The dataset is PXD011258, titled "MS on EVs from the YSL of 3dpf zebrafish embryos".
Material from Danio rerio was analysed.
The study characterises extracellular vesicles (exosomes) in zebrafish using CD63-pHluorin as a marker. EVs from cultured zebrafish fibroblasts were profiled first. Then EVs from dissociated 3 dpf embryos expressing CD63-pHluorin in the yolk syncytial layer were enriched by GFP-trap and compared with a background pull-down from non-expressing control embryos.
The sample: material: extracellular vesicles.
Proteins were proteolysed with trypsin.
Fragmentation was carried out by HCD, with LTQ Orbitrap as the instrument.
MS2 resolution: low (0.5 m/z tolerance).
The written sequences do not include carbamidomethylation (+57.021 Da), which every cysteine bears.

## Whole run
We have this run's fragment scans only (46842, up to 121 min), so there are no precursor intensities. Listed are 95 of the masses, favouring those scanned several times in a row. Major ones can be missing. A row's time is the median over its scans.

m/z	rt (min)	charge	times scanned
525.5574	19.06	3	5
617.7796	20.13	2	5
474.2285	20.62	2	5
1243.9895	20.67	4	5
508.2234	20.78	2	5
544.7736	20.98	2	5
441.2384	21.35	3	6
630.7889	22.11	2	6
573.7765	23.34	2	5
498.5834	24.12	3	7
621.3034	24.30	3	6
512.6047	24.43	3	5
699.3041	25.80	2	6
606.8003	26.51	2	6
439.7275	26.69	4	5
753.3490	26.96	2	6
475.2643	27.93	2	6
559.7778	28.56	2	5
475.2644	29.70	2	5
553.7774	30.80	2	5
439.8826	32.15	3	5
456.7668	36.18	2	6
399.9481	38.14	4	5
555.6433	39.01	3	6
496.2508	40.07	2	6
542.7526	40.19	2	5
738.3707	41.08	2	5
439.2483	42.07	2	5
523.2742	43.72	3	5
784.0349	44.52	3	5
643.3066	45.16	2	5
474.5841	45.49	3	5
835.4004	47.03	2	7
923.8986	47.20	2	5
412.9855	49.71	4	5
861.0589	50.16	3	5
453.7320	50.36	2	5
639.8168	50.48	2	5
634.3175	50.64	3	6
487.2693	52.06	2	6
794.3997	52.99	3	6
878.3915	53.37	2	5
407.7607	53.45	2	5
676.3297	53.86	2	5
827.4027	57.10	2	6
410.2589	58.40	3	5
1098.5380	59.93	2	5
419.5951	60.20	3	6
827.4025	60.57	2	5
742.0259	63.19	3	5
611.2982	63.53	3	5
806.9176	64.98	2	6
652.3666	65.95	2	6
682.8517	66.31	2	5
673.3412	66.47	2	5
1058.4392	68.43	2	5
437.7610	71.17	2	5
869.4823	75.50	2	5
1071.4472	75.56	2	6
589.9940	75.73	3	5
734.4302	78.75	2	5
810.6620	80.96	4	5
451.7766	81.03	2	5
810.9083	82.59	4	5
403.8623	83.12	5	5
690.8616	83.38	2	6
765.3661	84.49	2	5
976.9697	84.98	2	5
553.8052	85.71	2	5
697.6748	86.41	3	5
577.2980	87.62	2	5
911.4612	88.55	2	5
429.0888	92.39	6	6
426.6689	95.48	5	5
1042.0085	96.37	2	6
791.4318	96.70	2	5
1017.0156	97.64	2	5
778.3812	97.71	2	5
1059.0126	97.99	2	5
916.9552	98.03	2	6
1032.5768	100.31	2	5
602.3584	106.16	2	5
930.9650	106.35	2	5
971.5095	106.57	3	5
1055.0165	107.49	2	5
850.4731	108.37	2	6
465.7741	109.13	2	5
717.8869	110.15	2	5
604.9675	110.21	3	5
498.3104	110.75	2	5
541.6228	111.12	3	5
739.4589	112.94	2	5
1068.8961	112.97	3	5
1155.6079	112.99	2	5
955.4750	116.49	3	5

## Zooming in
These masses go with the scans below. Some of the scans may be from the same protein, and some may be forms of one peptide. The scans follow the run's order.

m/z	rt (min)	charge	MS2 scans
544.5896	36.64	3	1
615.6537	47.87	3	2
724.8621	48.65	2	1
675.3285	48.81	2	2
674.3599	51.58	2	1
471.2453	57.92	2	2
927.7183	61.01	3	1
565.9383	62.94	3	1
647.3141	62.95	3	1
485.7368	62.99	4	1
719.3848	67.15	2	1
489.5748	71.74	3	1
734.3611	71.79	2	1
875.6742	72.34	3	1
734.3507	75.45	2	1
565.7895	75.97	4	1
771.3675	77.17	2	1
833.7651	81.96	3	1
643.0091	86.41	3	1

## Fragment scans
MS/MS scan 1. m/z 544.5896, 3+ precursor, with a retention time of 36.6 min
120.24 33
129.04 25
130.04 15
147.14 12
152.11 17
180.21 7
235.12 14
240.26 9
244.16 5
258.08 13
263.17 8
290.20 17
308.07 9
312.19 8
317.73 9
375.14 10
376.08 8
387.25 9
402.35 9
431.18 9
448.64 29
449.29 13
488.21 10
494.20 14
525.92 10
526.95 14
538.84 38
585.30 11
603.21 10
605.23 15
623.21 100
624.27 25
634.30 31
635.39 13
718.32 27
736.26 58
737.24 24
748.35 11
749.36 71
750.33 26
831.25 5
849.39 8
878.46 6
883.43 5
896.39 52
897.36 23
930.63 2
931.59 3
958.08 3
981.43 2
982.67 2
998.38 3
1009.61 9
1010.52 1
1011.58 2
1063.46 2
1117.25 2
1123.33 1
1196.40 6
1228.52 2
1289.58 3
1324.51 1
Rank 1: (+42.01)-HQEGEIFDTEKEK 0.90
Source protein: Large ribosomal subunit protein eL6 (rpl6, Q567N5)
Fragment assignments: immonium F (120.24) | y_1-H2O (129.04) | y_1 (147.14) | a_1 (152.11) | b_1 (180.21) | y_2-H2O (258.08) | b_2 (308.07) | b_5^2 (312.19) | y_5^2 (317.73) | y_6^2 (375.14) | y_3-NH3 (387.25) | y_7^2 (448.64) | b_4 (494.20) | parent-H2O^3 (538.84) | b_5-H2O (605.23) | b_5 (623.21) | b_5 13C (624.27) | y_5 (634.30) | y_5 13C (635.39) | b_6 (736.26) | b_6 13C (737.24) | y_6 (749.36) | y_6 13C (750.33) | y_7-H2O (878.46) | b_7 (883.43) | y_7 (896.39) | y_7 13C (897.36) | b_8-NH3 (981.43) | b_8 (998.38) | y_8 (1009.61) | y_8 13C (1010.52) | b_10 (1228.52) | y_11 (1324.51)

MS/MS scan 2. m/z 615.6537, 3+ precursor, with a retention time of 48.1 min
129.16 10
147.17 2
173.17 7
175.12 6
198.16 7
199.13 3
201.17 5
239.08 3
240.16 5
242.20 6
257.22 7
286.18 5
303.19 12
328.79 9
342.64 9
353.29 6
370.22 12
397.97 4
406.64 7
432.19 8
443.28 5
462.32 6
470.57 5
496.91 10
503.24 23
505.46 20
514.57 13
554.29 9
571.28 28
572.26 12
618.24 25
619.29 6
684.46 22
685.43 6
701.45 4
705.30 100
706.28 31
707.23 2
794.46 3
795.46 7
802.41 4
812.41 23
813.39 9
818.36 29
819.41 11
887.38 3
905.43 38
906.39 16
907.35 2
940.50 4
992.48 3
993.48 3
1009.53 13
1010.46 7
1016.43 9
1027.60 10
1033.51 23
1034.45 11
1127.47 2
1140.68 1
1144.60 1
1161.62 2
Rank 1: KQISNLQQSISDAEQR 0.99
Source protein: Keratin, type II cytoskeletal 1 (KRT1, P04264, Homo sapiens) (or a close relative), a common contaminant
Fragment assignments: b_2^2 (129.16) | y_1 (175.12) | b_2-H2O (239.08) | b_2-NH3 (240.16) | b_2 (257.22) | y_2 (303.19) | b_6^2 (342.64) | b_3 (370.22) | b_7^2 (406.64) | y_3 (432.19) | y_4 (503.24) | b_9-H2O^2 (505.46) | b_9^2 (514.57) | b_5-NH3 (554.29) | b_5 (571.28) | b_5 13C (572.26) | y_5 (618.24) | y_5 13C (619.29) | b_6 (684.46) | b_6 13C (685.43) | y_6 (705.30) | y_6 13C (706.28) | b_7-H2O (794.46) | b_7 (812.41) | b_7 13C (813.39) | y_7 (818.36) | y_7 13C (819.41) | y_8-H2O (887.38) | y_8 (905.43) | y_8 13C (906.39) | b_8 (940.50) | b_9-H2O (1009.53) | b_9-H2O 13C (1010.46) | y_9-NH3 (1016.43) | b_9 (1027.60) | y_9 (1033.51) | y_9 13C (1034.45) | b_10 (1140.68) | y_10 (1161.62)

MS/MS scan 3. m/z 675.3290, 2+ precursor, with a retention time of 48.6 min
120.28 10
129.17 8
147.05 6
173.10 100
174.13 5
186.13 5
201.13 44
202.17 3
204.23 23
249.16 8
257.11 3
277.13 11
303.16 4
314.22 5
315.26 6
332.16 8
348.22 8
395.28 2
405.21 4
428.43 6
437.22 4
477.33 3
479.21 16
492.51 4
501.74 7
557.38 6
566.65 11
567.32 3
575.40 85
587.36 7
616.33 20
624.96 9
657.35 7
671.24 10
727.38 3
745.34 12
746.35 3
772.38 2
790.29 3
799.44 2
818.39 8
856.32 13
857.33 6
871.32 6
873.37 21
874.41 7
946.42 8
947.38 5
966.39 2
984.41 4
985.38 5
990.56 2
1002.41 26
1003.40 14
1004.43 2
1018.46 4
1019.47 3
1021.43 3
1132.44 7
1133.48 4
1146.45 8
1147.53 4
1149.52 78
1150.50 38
Rank 1: TVFEQEHFQGK 0.99
Source protein: Crystallin, beta A1, like 1 (cryba1l1, A0A8M1N5I8)
Fragment assignments: y_1-H2O (129.17) | y_1 (147.05) | a_2 (173.10) | y_2-H2O (186.13) | b_2 (201.13) | y_2 (204.23) | y_3-H2O (314.22) | y_3 (332.16) | b_3 (348.22) | y_7^2 (437.22) | b_4 (477.33) | y_4 (479.21) | y_8^2 (501.74) | y_9^2 (575.40) | b_5-H2O (587.36) | y_5 (616.33) | y_10^2 (624.96) | y_6-H2O (727.38) | y_6 (745.34) | y_6 13C (746.35) | y_7-NH3 (856.32) | y_7-NH3 13C (857.33) | b_7 (871.32) | y_7 (873.37) | y_7 13C (874.41) | y_8-H2O (984.41) | y_8-NH3 (985.38) | y_8 (1002.41) | y_8 13C (1003.40) | b_8 (1018.46) | b_8 13C (1019.47) | y_9-NH3 (1132.44) | y_9-NH3 13C (1133.48) | b_9 (1146.45) | b_9 13C (1147.53) | y_9 (1149.52) | y_9 13C (1150.50)

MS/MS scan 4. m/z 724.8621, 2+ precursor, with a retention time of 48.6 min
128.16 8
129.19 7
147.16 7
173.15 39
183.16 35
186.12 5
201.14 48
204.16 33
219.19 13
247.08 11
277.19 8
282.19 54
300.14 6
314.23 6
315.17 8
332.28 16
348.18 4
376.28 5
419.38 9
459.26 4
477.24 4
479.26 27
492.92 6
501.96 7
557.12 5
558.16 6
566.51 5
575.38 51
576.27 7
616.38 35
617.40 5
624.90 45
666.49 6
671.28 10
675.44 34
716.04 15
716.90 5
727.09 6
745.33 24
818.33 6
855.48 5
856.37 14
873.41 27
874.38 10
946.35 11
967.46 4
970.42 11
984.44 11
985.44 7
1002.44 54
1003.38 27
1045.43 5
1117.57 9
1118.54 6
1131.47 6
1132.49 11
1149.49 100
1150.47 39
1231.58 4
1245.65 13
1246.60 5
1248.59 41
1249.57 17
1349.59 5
Compared with scan 3, this peptide measures about 99.07 Da heavier. The peaks in common include scan 3's y_5, y_6, y_7, y_8, y_8^2, y_9, y_9^2 and y_10^2. Shifted by that mass: that scan's b_2 to 300.14 (b_3 here), b_4 to 576.27 (b_5 here), b_7 to 970.42 (b_8 here), b_8 to 1117.57 (b_9 here), b_9 to 1245.65 (b_10 here).
Rank 1: VTVFEQEHFQGK 0.99
Source protein: Crystallin, beta A1, like 1 (cryba1l1, A0A8M1N5I8)
Fragment assignments: y_1 (147.16) | a_2 (173.15) | b_2-H2O (183.16) | y_2-H2O (186.12) | b_2 (201.14) | y_2 (204.16) | b_3-H2O (282.19) | b_3 (300.14) | y_3-H2O (314.23) | y_3-NH3 (315.17) | y_3 (332.28) | a_4 (419.38) | y_4 (479.26) | y_8^2 (501.96) | b_5-H2O (558.16) | y_9^2 (575.38) | b_5 (576.27) | y_5 (616.38) | y_5 13C (617.40) | y_10^2 (624.90) | y_11^2 (675.44) | parent-H2O^2 (716.04) | y_6 (745.33) | y_7-H2O (855.48) | y_7-NH3 (856.37) | y_7 (873.41) | y_7 13C (874.38) | b_8 (970.42) | y_8-H2O (984.44) | y_8 (1002.44) | y_8 13C (1003.38) | b_9 (1117.57) | b_9 13C (1118.54) | y_9-H2O (1131.47) | y_9-NH3 (1132.49) | y_9 (1149.49) | y_9 13C (1150.47) | y_10-NH3 (1231.58) | b_10 (1245.65) | b_10 13C (1246.60) | y_10 (1248.59) | y_10 13C (1249.57) | y_11 (1349.59)

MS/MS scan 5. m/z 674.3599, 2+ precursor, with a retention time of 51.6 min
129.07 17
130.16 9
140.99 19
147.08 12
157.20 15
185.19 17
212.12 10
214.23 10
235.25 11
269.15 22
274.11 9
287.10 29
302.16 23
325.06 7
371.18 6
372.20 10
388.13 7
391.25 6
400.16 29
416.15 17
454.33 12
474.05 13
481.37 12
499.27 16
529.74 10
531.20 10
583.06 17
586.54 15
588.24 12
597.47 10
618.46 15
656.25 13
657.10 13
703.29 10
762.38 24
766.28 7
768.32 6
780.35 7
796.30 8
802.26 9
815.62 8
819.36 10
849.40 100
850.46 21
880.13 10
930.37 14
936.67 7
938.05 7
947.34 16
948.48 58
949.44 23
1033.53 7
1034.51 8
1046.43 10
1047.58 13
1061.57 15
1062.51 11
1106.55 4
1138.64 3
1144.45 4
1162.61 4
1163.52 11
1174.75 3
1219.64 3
Rank 1: GTQLVSSGSDGLVK 0.99
Source protein: Transducin beta-like protein 3 (tbl3, Q5U3Q5)
Fragment assignments: y_1-H2O (129.07) | b_2-H2O (140.99) | y_1 (147.08) | b_3-H2O (269.15) | b_3 (287.10) | a_4 (372.20) | b_4 (400.16) | y_4 or y_9-H2O^2 (416.15) | b_5 (499.27) | y_5 (531.20) | y_6 (618.46) | b_7-NH3 (656.25) | y_8 (762.38) | y_9 (849.40) | y_9 13C (850.46) | y_10 (948.48) | y_10 13C (949.44) | y_11 (1061.57) | y_11 13C (1062.51)

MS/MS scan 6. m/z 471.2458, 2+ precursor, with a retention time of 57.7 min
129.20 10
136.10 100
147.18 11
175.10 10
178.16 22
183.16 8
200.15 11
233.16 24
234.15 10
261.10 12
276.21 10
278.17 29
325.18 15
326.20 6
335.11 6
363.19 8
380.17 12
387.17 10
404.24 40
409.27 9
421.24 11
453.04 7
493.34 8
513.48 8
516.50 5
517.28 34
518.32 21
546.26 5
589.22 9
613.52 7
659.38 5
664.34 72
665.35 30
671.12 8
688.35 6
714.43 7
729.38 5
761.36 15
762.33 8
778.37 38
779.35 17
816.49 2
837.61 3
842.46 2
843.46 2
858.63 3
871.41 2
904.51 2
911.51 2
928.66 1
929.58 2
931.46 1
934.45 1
Rank 1: YNFLQTR 0.99
Source protein: Mannosyl-oligosaccharide glucosidase isoform X1 (mogs, A0AC58JCS0)
Fragment assignments: y_1 (175.10) | b_2-NH3 (261.10) | y_2 (276.21) | b_2 (278.17) | y_3-NH3 (387.17) | y_3 (404.24) | y_4 (517.28) | y_5 (664.34) | y_5 13C (665.35) | y_6-NH3 (761.36) | y_6-NH3 13C (762.33) | y_6 (778.37) | y_6 13C (779.35)

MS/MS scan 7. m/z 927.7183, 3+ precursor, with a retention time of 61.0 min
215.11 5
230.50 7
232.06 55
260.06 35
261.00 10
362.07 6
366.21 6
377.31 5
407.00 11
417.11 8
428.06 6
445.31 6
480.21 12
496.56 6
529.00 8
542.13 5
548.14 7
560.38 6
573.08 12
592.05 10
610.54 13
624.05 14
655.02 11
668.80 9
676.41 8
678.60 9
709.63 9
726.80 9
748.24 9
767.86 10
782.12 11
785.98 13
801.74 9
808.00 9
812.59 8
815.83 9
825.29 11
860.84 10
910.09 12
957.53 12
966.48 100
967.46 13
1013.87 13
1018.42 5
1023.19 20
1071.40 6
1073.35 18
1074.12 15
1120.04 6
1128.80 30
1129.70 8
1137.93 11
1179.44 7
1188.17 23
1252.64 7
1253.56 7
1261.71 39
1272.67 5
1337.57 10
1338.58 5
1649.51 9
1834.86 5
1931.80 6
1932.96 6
Rank 1: CVFTQTLPDASSHTEDEDAEDEER 0.99
Source protein: Transducin beta-like protein 3 (tbl3, Q5U3Q5)
Fragment assignments: a_2 (232.06) | b_2 (260.06) | b_3 (407.00) | a_4 (480.21) | y_8^2 (496.56) | y_4 (548.14) | y_6 (748.24) | y_14-H2O^2 (815.83) | y_14^2 (825.29) | y_17-H2O^2 (957.53) | y_17^2 (966.48) | y_18-H2O^2 (1013.87) | y_18^2 (1023.19) | y_19^2 (1073.35) | y_20-H2O^2 or y_20-NH3^2 (1128.80) | y_20^2 (1137.93) | y_21^2 (1188.17) | y_22-H2O^2 (1252.64) | y_22^2 (1261.71) | y_11 (1337.57) | y_11 13C (1338.58) | y_16 (1834.86) | y_17 (1931.80) | y_17 13C (1932.96)

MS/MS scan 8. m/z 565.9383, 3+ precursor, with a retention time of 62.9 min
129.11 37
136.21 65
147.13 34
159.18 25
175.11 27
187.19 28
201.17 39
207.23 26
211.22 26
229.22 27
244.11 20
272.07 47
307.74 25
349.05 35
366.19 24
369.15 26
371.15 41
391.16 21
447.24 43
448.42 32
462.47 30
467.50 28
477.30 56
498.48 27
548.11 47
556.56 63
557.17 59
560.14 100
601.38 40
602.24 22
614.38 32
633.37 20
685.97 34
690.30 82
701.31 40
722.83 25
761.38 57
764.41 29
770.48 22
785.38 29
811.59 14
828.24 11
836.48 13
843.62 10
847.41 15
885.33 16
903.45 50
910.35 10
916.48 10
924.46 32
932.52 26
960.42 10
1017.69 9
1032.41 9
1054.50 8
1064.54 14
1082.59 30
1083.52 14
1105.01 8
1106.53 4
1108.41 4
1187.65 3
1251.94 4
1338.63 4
Rank 1: SFRPIYCASHQSSR 0.99
Source protein: Crystallin, beta A1, like 1 (cryba1l1, A0A8M1N5I8)
Fragment assignments: immonium Y (136.21) | y_1 (175.11) | a_2 (207.23) | y_5^2 (307.74) | y_3 (349.05) | y_9^3 (366.19) | b_3 (391.16) | y_4 (477.30) | b_8^2 (498.48) | y_9^2 (548.11) | parent-H2O^3 (560.14) | b_5 (601.38) | y_5 (614.38) | y_6 (701.31) | y_12-NH3^2 or y_12-H2O^2 (722.83) | b_13^2 (761.38) | b_6 (764.41) | b_7 (924.46) | y_8 (932.52) | a_9 (1054.50) | b_9-H2O (1064.54) | b_9 (1082.59) | b_9 13C (1083.52)

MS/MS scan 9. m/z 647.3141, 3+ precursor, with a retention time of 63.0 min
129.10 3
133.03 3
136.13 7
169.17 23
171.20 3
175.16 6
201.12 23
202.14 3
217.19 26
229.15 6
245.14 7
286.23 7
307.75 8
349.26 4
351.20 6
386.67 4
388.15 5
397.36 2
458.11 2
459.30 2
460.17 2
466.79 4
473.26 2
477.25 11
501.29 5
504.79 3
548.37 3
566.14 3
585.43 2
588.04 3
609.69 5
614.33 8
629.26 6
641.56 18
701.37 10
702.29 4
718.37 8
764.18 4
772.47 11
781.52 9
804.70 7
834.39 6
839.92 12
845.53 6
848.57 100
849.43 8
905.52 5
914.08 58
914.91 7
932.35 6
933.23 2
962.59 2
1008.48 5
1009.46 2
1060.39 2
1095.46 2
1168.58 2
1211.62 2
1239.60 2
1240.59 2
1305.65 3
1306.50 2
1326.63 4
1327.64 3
Against scan 8, this peptide measures about 244.13 Da heavier. Recurring here: scan 8's y_1, y_3, y_4, y_5, y_5^2, y_6, y_8 and y_9^2. Shifted by that mass: that scan's b_5 to 845.53 (b_7 here), b_6 to 1008.48 (b_8 here), b_7 to 1168.58 (b_9 here), b_9 to 1326.63 (b_11 here).
Rank 1: LMSFRPIYCASHQSSR 0.99
Source protein: Crystallin, beta A1, like 1 (cryba1l1, A0A8M1N5I8)
Fragment assignments: immonium Y (136.13) | y_1 (175.16) | a_2 (217.19) | y_5^2 (307.75) | y_3 (349.26) | y_6^2 (351.20) | y_7^2 (386.67) | y_4-H2O (459.30) | y_8^2 (466.79) | y_4 (477.25) | b_8^2 (504.79) | y_9^2 (548.37) | y_5 (614.33) | parent-H2O^3 (641.56) | y_6 (701.37) | y_6 13C (702.29) | y_7 (772.47) | b_7 (845.53) | y_14^2 (848.57) | y_15^2 (914.08) | y_8 (932.35) | y_8 13C (933.23) | b_8 (1008.48) | b_8 13C (1009.46) | y_9 (1095.46) | b_9 (1168.58) | b_10 (1239.60) | b_10 13C (1240.59) | y_11 (1305.65) | y_11 13C (1306.50) | b_11 (1326.63) | b_11 13C (1327.64)

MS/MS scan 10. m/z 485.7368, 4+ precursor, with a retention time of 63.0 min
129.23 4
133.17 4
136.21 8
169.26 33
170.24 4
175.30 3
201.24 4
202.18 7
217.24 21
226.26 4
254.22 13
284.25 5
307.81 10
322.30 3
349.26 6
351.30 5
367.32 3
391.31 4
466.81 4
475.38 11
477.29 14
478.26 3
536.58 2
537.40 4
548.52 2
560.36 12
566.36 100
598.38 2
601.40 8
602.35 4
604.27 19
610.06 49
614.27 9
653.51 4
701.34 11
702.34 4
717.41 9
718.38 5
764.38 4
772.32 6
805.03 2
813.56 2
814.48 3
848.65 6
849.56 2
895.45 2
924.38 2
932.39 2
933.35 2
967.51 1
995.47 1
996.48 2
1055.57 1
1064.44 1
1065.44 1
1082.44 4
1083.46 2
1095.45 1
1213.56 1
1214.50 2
The same neutral mass as scan 9, at another charge and at about the same time. Recurring here: that scan's y_6, y_6^2, y_7, y_8, y_8^2, y_9, y_9^2 and y_14^2.
Rank 1: LMSFRPIYCASHQSSR 0.99
Source protein: Crystallin, beta A1, like 1 (cryba1l1, A0A8M1N5I8)
Fragment assignments: immonium Y (136.21) | a_2 (217.24) | y_5^2 (307.81) | y_3 (349.26) | y_6^2 (351.30) | y_8^2 (466.81) | y_4 (477.29) | y_4 13C (478.26) | y_9^2 (548.52) | y_14^3 (566.36) | y_15^3 (610.06) | y_5 (614.27) | y_11^2 (653.51) | y_6 (701.34) | y_6 13C (702.34) | y_7 (772.32) | y_13^2 (805.03) | y_14^2 (848.65) | y_8 (932.39) | y_9 (1095.45)

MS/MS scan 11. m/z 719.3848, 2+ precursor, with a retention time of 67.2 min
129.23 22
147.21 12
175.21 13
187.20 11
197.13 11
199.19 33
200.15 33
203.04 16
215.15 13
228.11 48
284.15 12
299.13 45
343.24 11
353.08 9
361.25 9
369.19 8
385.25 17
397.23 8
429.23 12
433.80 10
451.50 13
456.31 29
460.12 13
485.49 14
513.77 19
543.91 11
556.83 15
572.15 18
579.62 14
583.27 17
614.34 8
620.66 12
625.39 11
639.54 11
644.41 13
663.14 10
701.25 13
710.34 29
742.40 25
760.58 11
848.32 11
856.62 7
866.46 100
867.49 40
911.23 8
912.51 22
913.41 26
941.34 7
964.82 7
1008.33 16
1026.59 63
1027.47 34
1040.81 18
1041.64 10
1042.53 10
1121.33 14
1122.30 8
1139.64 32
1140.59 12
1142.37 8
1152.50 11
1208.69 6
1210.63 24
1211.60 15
Rank 1: NLALCPANQAPLR 0.99
Source protein: Junction plakoglobin a (jupa, Q9PVF7)
Fragment assignments: y_1 (175.21) | a_2 (200.15) | b_2 (228.11) | b_3 (299.13) | y_3 (385.25) | y_8^2 (433.80) | y_4 (456.31) | y_9^2 (513.77) | b_5 (572.15) | parent-H2O^2 (710.34) | y_8 (866.46) | y_8 13C (867.49) | y_9 (1026.59) | y_9 13C (1027.47) | y_10 (1139.64) | y_10 13C (1140.59) | y_11 (1210.63) | y_11 13C (1211.60)

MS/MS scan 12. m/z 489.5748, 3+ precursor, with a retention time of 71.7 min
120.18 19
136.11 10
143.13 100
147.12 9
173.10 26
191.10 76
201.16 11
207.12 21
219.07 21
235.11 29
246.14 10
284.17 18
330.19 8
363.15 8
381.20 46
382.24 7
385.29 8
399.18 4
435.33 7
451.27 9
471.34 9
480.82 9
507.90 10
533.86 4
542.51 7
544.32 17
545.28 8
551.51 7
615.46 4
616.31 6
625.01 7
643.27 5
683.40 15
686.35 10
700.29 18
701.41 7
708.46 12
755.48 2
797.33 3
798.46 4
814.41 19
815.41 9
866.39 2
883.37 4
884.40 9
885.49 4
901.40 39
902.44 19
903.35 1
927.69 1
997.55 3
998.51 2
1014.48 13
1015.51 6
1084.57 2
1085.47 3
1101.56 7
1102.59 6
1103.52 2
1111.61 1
Rank 1: SMFSLSNGVYPHK 0.99
Source protein: Large ribosomal subunit protein eL6 (rpl6, Q567N5)
Fragment assignments: immonium F (120.18) | immonium Y (136.11) | y_1 (147.12) | a_2 (191.10) | b_2-H2O (201.16) | b_2 (219.07) | y_2 (284.17) | y_3-H2O (363.15) | y_3 (381.20) | y_3 13C (382.24) | y_8^2 (451.27) | y_9^2 (507.90) | y_4 (544.32) | y_10^2 (551.51) | y_11^2 (625.01) | y_5 (643.27) | y_6 (700.29) | y_6 13C (701.41) | y_7 (814.41) | y_7 13C (815.41) | y_8-NH3 (884.40) | y_8-NH3 13C (885.49) | y_8 (901.40) | y_8 13C (902.44) | y_9-NH3 (997.55) | y_9-NH3 13C (998.51) | y_9 (1014.48) | y_9 13C (1015.51) | y_10-NH3 (1084.57) | y_10 (1101.56) | y_10 13C (1102.59)

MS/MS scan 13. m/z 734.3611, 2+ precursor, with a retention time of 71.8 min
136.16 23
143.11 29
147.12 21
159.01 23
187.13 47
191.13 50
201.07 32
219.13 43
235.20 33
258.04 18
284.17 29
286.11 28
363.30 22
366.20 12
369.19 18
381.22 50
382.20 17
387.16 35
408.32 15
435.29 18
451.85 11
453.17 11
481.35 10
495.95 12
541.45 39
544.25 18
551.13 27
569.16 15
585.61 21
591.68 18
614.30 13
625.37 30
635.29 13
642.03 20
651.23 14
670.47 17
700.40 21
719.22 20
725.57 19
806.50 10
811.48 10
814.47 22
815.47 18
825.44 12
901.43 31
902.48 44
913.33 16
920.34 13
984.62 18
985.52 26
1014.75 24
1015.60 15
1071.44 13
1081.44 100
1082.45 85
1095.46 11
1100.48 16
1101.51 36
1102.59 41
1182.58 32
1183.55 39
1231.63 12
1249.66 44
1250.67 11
Rank 1: SMFSLSNGVYPHK as its M+1 isotope 0.65; SMFSLSN(+0.98)GVYPHK 0.30
Source protein: Large ribosomal subunit protein eL6 (rpl6, Q567N5)
Fragment assignments (first sequence): immonium Y (136.16) | y_1 (147.12) | a_2 (191.13) | b_2-H2O (201.07) | b_2 (219.13) | y_2 (284.17) | y_3-H2O (363.30) | b_3 (366.20) | y_3 (381.22) | y_3 13C (382.20) | b_4 (453.17) | y_4 (544.25) | b_6-H2O (635.29) | y_6 (700.40) | y_7 (814.47) | y_8 (901.43) | y_10 (1101.51) | b_11 (1183.55) | y_11-NH3 (1231.63)

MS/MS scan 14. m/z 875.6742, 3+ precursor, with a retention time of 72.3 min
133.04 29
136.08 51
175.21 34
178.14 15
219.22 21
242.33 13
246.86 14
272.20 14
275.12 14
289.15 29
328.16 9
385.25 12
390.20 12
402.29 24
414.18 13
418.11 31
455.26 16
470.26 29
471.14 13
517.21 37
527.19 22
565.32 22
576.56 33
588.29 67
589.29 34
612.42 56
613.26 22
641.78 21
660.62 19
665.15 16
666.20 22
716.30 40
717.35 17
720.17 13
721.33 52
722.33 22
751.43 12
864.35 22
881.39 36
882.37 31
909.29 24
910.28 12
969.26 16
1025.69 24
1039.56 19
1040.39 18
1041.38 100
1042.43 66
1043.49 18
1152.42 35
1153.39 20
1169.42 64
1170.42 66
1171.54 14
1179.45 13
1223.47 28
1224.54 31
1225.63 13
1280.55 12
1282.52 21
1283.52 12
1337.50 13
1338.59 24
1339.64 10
Rank 1: CQEFTNECCNIQCCGFDNIR 0.99
Source protein: Crystallin, beta A1, like 1 (cryba1l1, A0A8M1N5I8)
Fragment assignments: a_1 (133.04) | y_1 (175.21) | b_2 (289.15) | a_3 (390.20) | y_3 (402.29) | b_3 (418.11) | b_7^2 (455.26) | y_4 (517.21) | b_4 (565.32) | y_10^2 (641.78) | b_5 (666.20) | y_6 (721.33) | y_6 13C (722.33) | y_7 (881.39) | b_7 (909.29) | b_7 13C (910.28) | y_8 (1041.38) | y_8 13C (1042.43) | y_9-NH3 (1152.42) | y_9-NH3 13C (1153.39) | y_9 (1169.42) | y_10 (1282.52) | y_10 13C (1283.52)

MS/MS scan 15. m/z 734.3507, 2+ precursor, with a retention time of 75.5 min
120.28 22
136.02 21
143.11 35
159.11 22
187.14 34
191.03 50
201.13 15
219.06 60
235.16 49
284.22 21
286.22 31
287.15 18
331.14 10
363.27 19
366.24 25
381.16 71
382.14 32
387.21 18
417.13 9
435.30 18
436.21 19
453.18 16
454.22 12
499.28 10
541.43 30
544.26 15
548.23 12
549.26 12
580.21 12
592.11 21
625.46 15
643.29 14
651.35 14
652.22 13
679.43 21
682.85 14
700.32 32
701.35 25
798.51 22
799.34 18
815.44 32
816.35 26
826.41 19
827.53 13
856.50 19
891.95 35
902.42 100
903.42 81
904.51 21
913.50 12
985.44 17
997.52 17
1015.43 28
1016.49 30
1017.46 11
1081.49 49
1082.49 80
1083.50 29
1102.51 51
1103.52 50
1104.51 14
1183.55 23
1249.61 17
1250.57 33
Against scan 12, this peptide measures about 0.98 Da heavier. Shared peaks include that scan's b_2, y_2, y_3, y_4, y_5 and y_6.
Rank 1: SMFSLSN(+0.98)GVYPHK 0.90
Source protein: Large ribosomal subunit protein eL6 (rpl6, Q567N5)
Fragment assignments: immonium Y (136.02) | a_2 (191.03) | b_2-H2O (201.13) | b_2 (219.06) | y_2 (284.22) | y_3-H2O (363.27) | b_3 (366.24) | y_3 (381.16) | b_4 (453.18) | y_4 (544.26) | b_5-H2O (548.23) | y_5 (643.29) | y_6 (700.32) | y_7 (815.44) | y_8 (902.42) | y_9-H2O (997.52) | y_9 (1015.43) | y_10 (1102.51) | y_11 (1249.61)

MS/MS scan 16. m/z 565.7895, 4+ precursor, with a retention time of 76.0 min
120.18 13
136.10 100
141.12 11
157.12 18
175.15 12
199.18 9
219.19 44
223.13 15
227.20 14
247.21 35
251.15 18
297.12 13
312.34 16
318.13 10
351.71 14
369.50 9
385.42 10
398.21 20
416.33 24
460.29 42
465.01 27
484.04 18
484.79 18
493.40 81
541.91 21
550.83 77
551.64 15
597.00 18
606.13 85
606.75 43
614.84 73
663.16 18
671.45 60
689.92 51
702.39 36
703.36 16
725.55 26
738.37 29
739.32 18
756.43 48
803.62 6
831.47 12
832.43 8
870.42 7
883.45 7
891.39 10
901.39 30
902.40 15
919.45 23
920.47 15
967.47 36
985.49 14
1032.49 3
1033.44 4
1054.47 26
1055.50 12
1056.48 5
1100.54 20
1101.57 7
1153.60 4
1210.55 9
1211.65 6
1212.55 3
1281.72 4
Rank 1: IHFLGTSYLQDGPEGNDIRK 0.99
Source protein: AMP deaminase (ampd1, Q6P3G5)
Fragment assignments: immonium F (120.18) | immonium Y (136.10) | a_2 (223.13) | b_2 (251.15) | y_6^2 (351.71) | b_3 (398.21) | y_3 (416.33) | b_8^2 (460.29) | y_8^2 (465.01) | y_9^2 (493.40) | y_10-H2O^2 (541.91) | y_10^2 (550.83) | y_11^2 (614.84) | y_12^2 (671.45) | y_6 (702.39) | y_6 13C (703.36) | b_7-H2O (738.37) | b_7 (756.43) | y_7 (831.47) | y_7 13C (832.43) | b_8-H2O (901.39) | b_8-H2O 13C (902.40) | b_8 (919.45) | b_8 13C (920.47) | y_9-H2O (967.47) | y_9 (985.49) | b_9 (1032.49) | y_10 (1100.54) | y_10 13C (1101.57) | y_11-H2O (1210.55) | y_11-H2O 13C (1211.65)

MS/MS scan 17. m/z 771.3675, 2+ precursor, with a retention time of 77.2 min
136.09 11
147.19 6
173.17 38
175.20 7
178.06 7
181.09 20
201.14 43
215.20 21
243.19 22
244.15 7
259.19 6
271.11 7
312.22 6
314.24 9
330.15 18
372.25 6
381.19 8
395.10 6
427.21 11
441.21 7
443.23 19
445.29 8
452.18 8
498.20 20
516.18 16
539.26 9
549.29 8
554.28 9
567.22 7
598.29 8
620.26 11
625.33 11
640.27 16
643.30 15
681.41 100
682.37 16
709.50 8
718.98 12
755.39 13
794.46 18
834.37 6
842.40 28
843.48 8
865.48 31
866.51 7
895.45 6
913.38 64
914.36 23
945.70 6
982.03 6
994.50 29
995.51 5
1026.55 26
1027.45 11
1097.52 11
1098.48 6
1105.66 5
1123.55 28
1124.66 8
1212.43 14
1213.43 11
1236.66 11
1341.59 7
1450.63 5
Rank 1: SLEDAIASDTSGTFK 0.99
Source protein: Annexin (anxa6, A8KBY8)
Fragment assignments: y_1 (147.19) | a_2 (173.17) | b_2 (201.14) | b_3-H2O (312.22) | b_3 (330.15) | y_3 (395.10) | b_4-H2O (427.21) | b_4 (445.29) | y_4 (452.18) | b_5-H2O (498.20) | b_5 (516.18) | y_5 (539.26) | y_11^2 (549.29) | y_6 (640.27) | y_14-H2O^2 (718.98) | y_7 (755.39) | y_8 (842.40) | y_8 13C (843.48) | y_9-H2O (895.45) | y_9 (913.38) | y_9 13C (914.36) | y_10 (1026.55) | y_10 13C (1027.45) | y_11 (1097.52) | y_11 13C (1098.48) | y_12 (1212.43) | y_12 13C (1213.43) | y_13 (1341.59)

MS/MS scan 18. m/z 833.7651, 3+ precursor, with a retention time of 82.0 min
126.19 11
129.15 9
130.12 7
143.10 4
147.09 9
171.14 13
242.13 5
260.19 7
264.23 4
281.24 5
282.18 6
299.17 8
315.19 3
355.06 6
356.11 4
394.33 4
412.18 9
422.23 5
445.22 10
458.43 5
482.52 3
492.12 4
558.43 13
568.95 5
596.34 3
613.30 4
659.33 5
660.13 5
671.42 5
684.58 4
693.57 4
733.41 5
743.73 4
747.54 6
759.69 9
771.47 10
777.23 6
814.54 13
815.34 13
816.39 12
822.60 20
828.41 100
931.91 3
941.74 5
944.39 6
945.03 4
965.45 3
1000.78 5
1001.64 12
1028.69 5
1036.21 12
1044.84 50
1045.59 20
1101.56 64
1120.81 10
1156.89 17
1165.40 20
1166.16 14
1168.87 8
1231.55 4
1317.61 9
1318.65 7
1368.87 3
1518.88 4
Rank 1: (+42.01)-KQISNLQQSISDAEQRGENALK 0.90
Source protein: Keratin, type II cytoskeletal 1 (KRT1, P04264, Homo sapiens) (or a close relative), a common contaminant
Fragment assignments: y_1-H2O (129.15) | a_1 (143.10) | y_1 (147.09) | b_1 (171.14) | y_2-H2O (242.13) | y_2 (260.19) | b_2-NH3 (282.18) | b_2 (299.17) | b_3 (412.18) | y_4 (445.22) | y_8^2 (458.43) | y_10^2 (558.43) | b_5-NH3 (596.34) | y_12^2 (659.33) | y_14^2 (759.69) | y_15-H2O^2 (814.54) | b_8-NH3 (965.45) | y_19^2 (1044.84) | y_20^2 (1101.56) | b_20^2 (1120.81) | y_21^2 (1165.40) | y_12 (1317.61) | y_12 13C (1318.65)

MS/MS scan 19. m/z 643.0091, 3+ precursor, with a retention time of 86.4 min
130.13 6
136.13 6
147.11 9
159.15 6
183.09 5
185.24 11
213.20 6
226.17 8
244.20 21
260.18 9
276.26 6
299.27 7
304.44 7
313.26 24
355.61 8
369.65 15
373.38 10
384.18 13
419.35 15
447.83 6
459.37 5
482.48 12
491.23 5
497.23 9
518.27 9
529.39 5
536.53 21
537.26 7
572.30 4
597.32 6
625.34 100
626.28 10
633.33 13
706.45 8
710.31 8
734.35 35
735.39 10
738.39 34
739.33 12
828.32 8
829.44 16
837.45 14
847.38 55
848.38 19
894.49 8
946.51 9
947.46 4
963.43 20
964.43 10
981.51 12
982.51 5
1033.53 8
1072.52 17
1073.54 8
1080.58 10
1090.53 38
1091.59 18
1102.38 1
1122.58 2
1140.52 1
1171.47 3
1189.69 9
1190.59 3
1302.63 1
Rank 1: ERPNQLVGSVLTDELEK 0.98
Source protein: Mannosyl-oligosaccharide glucosidase isoform X1 (mogs, A0AC58JCS0)
Fragment assignments: y_1-NH3 (130.13) | y_1 (147.11) | y_2 (276.26) | b_5^2 (313.26) | b_6^2 (369.65) | b_7^2 (419.35) | b_8^2 (447.83) | b_9-H2O^2 (482.48) | b_9^2 (491.23) | b_4 (497.23) | y_4 (518.27) | b_5 (625.34) | b_5 13C (626.28) | y_5 (633.33) | a_6 (710.31) | y_6 (734.35) | y_6 13C (735.39) | b_6 (738.39) | b_6 13C (739.33) | y_7-H2O (829.44) | b_7 (837.45) | y_7 (847.38) | y_7 13C (848.38) | b_8 (894.49) | y_8 (946.51) | y_8 13C (947.46) | b_9 (981.51) | b_9 13C (982.51) | y_9 (1033.53) | y_10-H2O (1072.52) | b_10 (1080.58) | y_10 (1090.53) | y_10 13C (1091.59) | y_11 (1189.69) | y_11 13C (1190.59) | y_12 (1302.63)

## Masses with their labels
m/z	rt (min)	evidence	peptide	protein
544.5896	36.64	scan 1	(+42.01)-HQEGEIFDTEKEK	rpl6
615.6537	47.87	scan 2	KQISNLQQSISDAEQR	KRT1 of Homo sapiens (or a close relative), a contaminant
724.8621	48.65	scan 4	VTVFEQEHFQGK	cryba1l1
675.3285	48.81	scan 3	TVFEQEHFQGK	cryba1l1
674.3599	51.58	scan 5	GTQLVSSGSDGLVK	tbl3
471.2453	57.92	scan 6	YNFLQTR	mogs
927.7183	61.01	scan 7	CVFTQTLPDASSHTEDEDAEDEER	tbl3
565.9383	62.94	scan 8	SFRPIYCASHQSSR	cryba1l1
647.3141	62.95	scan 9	LMSFRPIYCASHQSSR	cryba1l1
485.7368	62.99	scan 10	LMSFRPIYCASHQSSR	cryba1l1
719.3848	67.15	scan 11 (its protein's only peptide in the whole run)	NLALCPANQAPLR	jupa (rests on one peptide)
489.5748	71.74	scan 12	SMFSLSNGVYPHK	rpl6
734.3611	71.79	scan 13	SMFSLSNGVYPHK as its M+1 isotope (uncertain)	rpl6
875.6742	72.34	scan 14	CQEFTNECCNIQCCGFDNIR	cryba1l1
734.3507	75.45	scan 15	SMFSLSN(+0.98)GVYPHK	rpl6
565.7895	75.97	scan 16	IHFLGTSYLQDGPEGNDIRK	ampd1
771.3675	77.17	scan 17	SLEDAIASDTSGTFK	anxa6
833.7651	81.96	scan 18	(+42.01)-KQISNLQQSISDAEQRGENALK	KRT1 of Homo sapiens (or a close relative), a contaminant
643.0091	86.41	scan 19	ERPNQLVGSVLTDELEK	mogs

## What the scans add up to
- Scans 1, 12, 13 and 15: 2 peptides of Large ribosomal subunit protein eL6 (rpl6, Q567N5). These scans cover residues 204-216 and 250-262 of its 265 residues.
- Scans 2 and 18: 2 peptides of Keratin, type II cytoskeletal 1 (KRT1, P04264, Homo sapiens), a common contaminant. These scans cover residues 417-438 of its 644 residues.
- Scans 3, 4, 8, 9, 10 and 14: 5 peptides of Crystallin, beta A1, like 1 (cryba1l1, A0A8M1N5I8). These scans cover residues 26-57 and 103-118 of its 208 residues.
- Scans 5 and 7: 2 peptides of Transducin beta-like protein 3 (tbl3, Q5U3Q5). These scans cover residues 279-302 and 580-593 of its 897 residues.
- Scans 6 and 19: 2 peptides of Mannosyl-oligosaccharide glucosidase isoform X1 (mogs, A0AC58JCS0). These scans cover residues 257-263 and 342-358 of its 841 residues.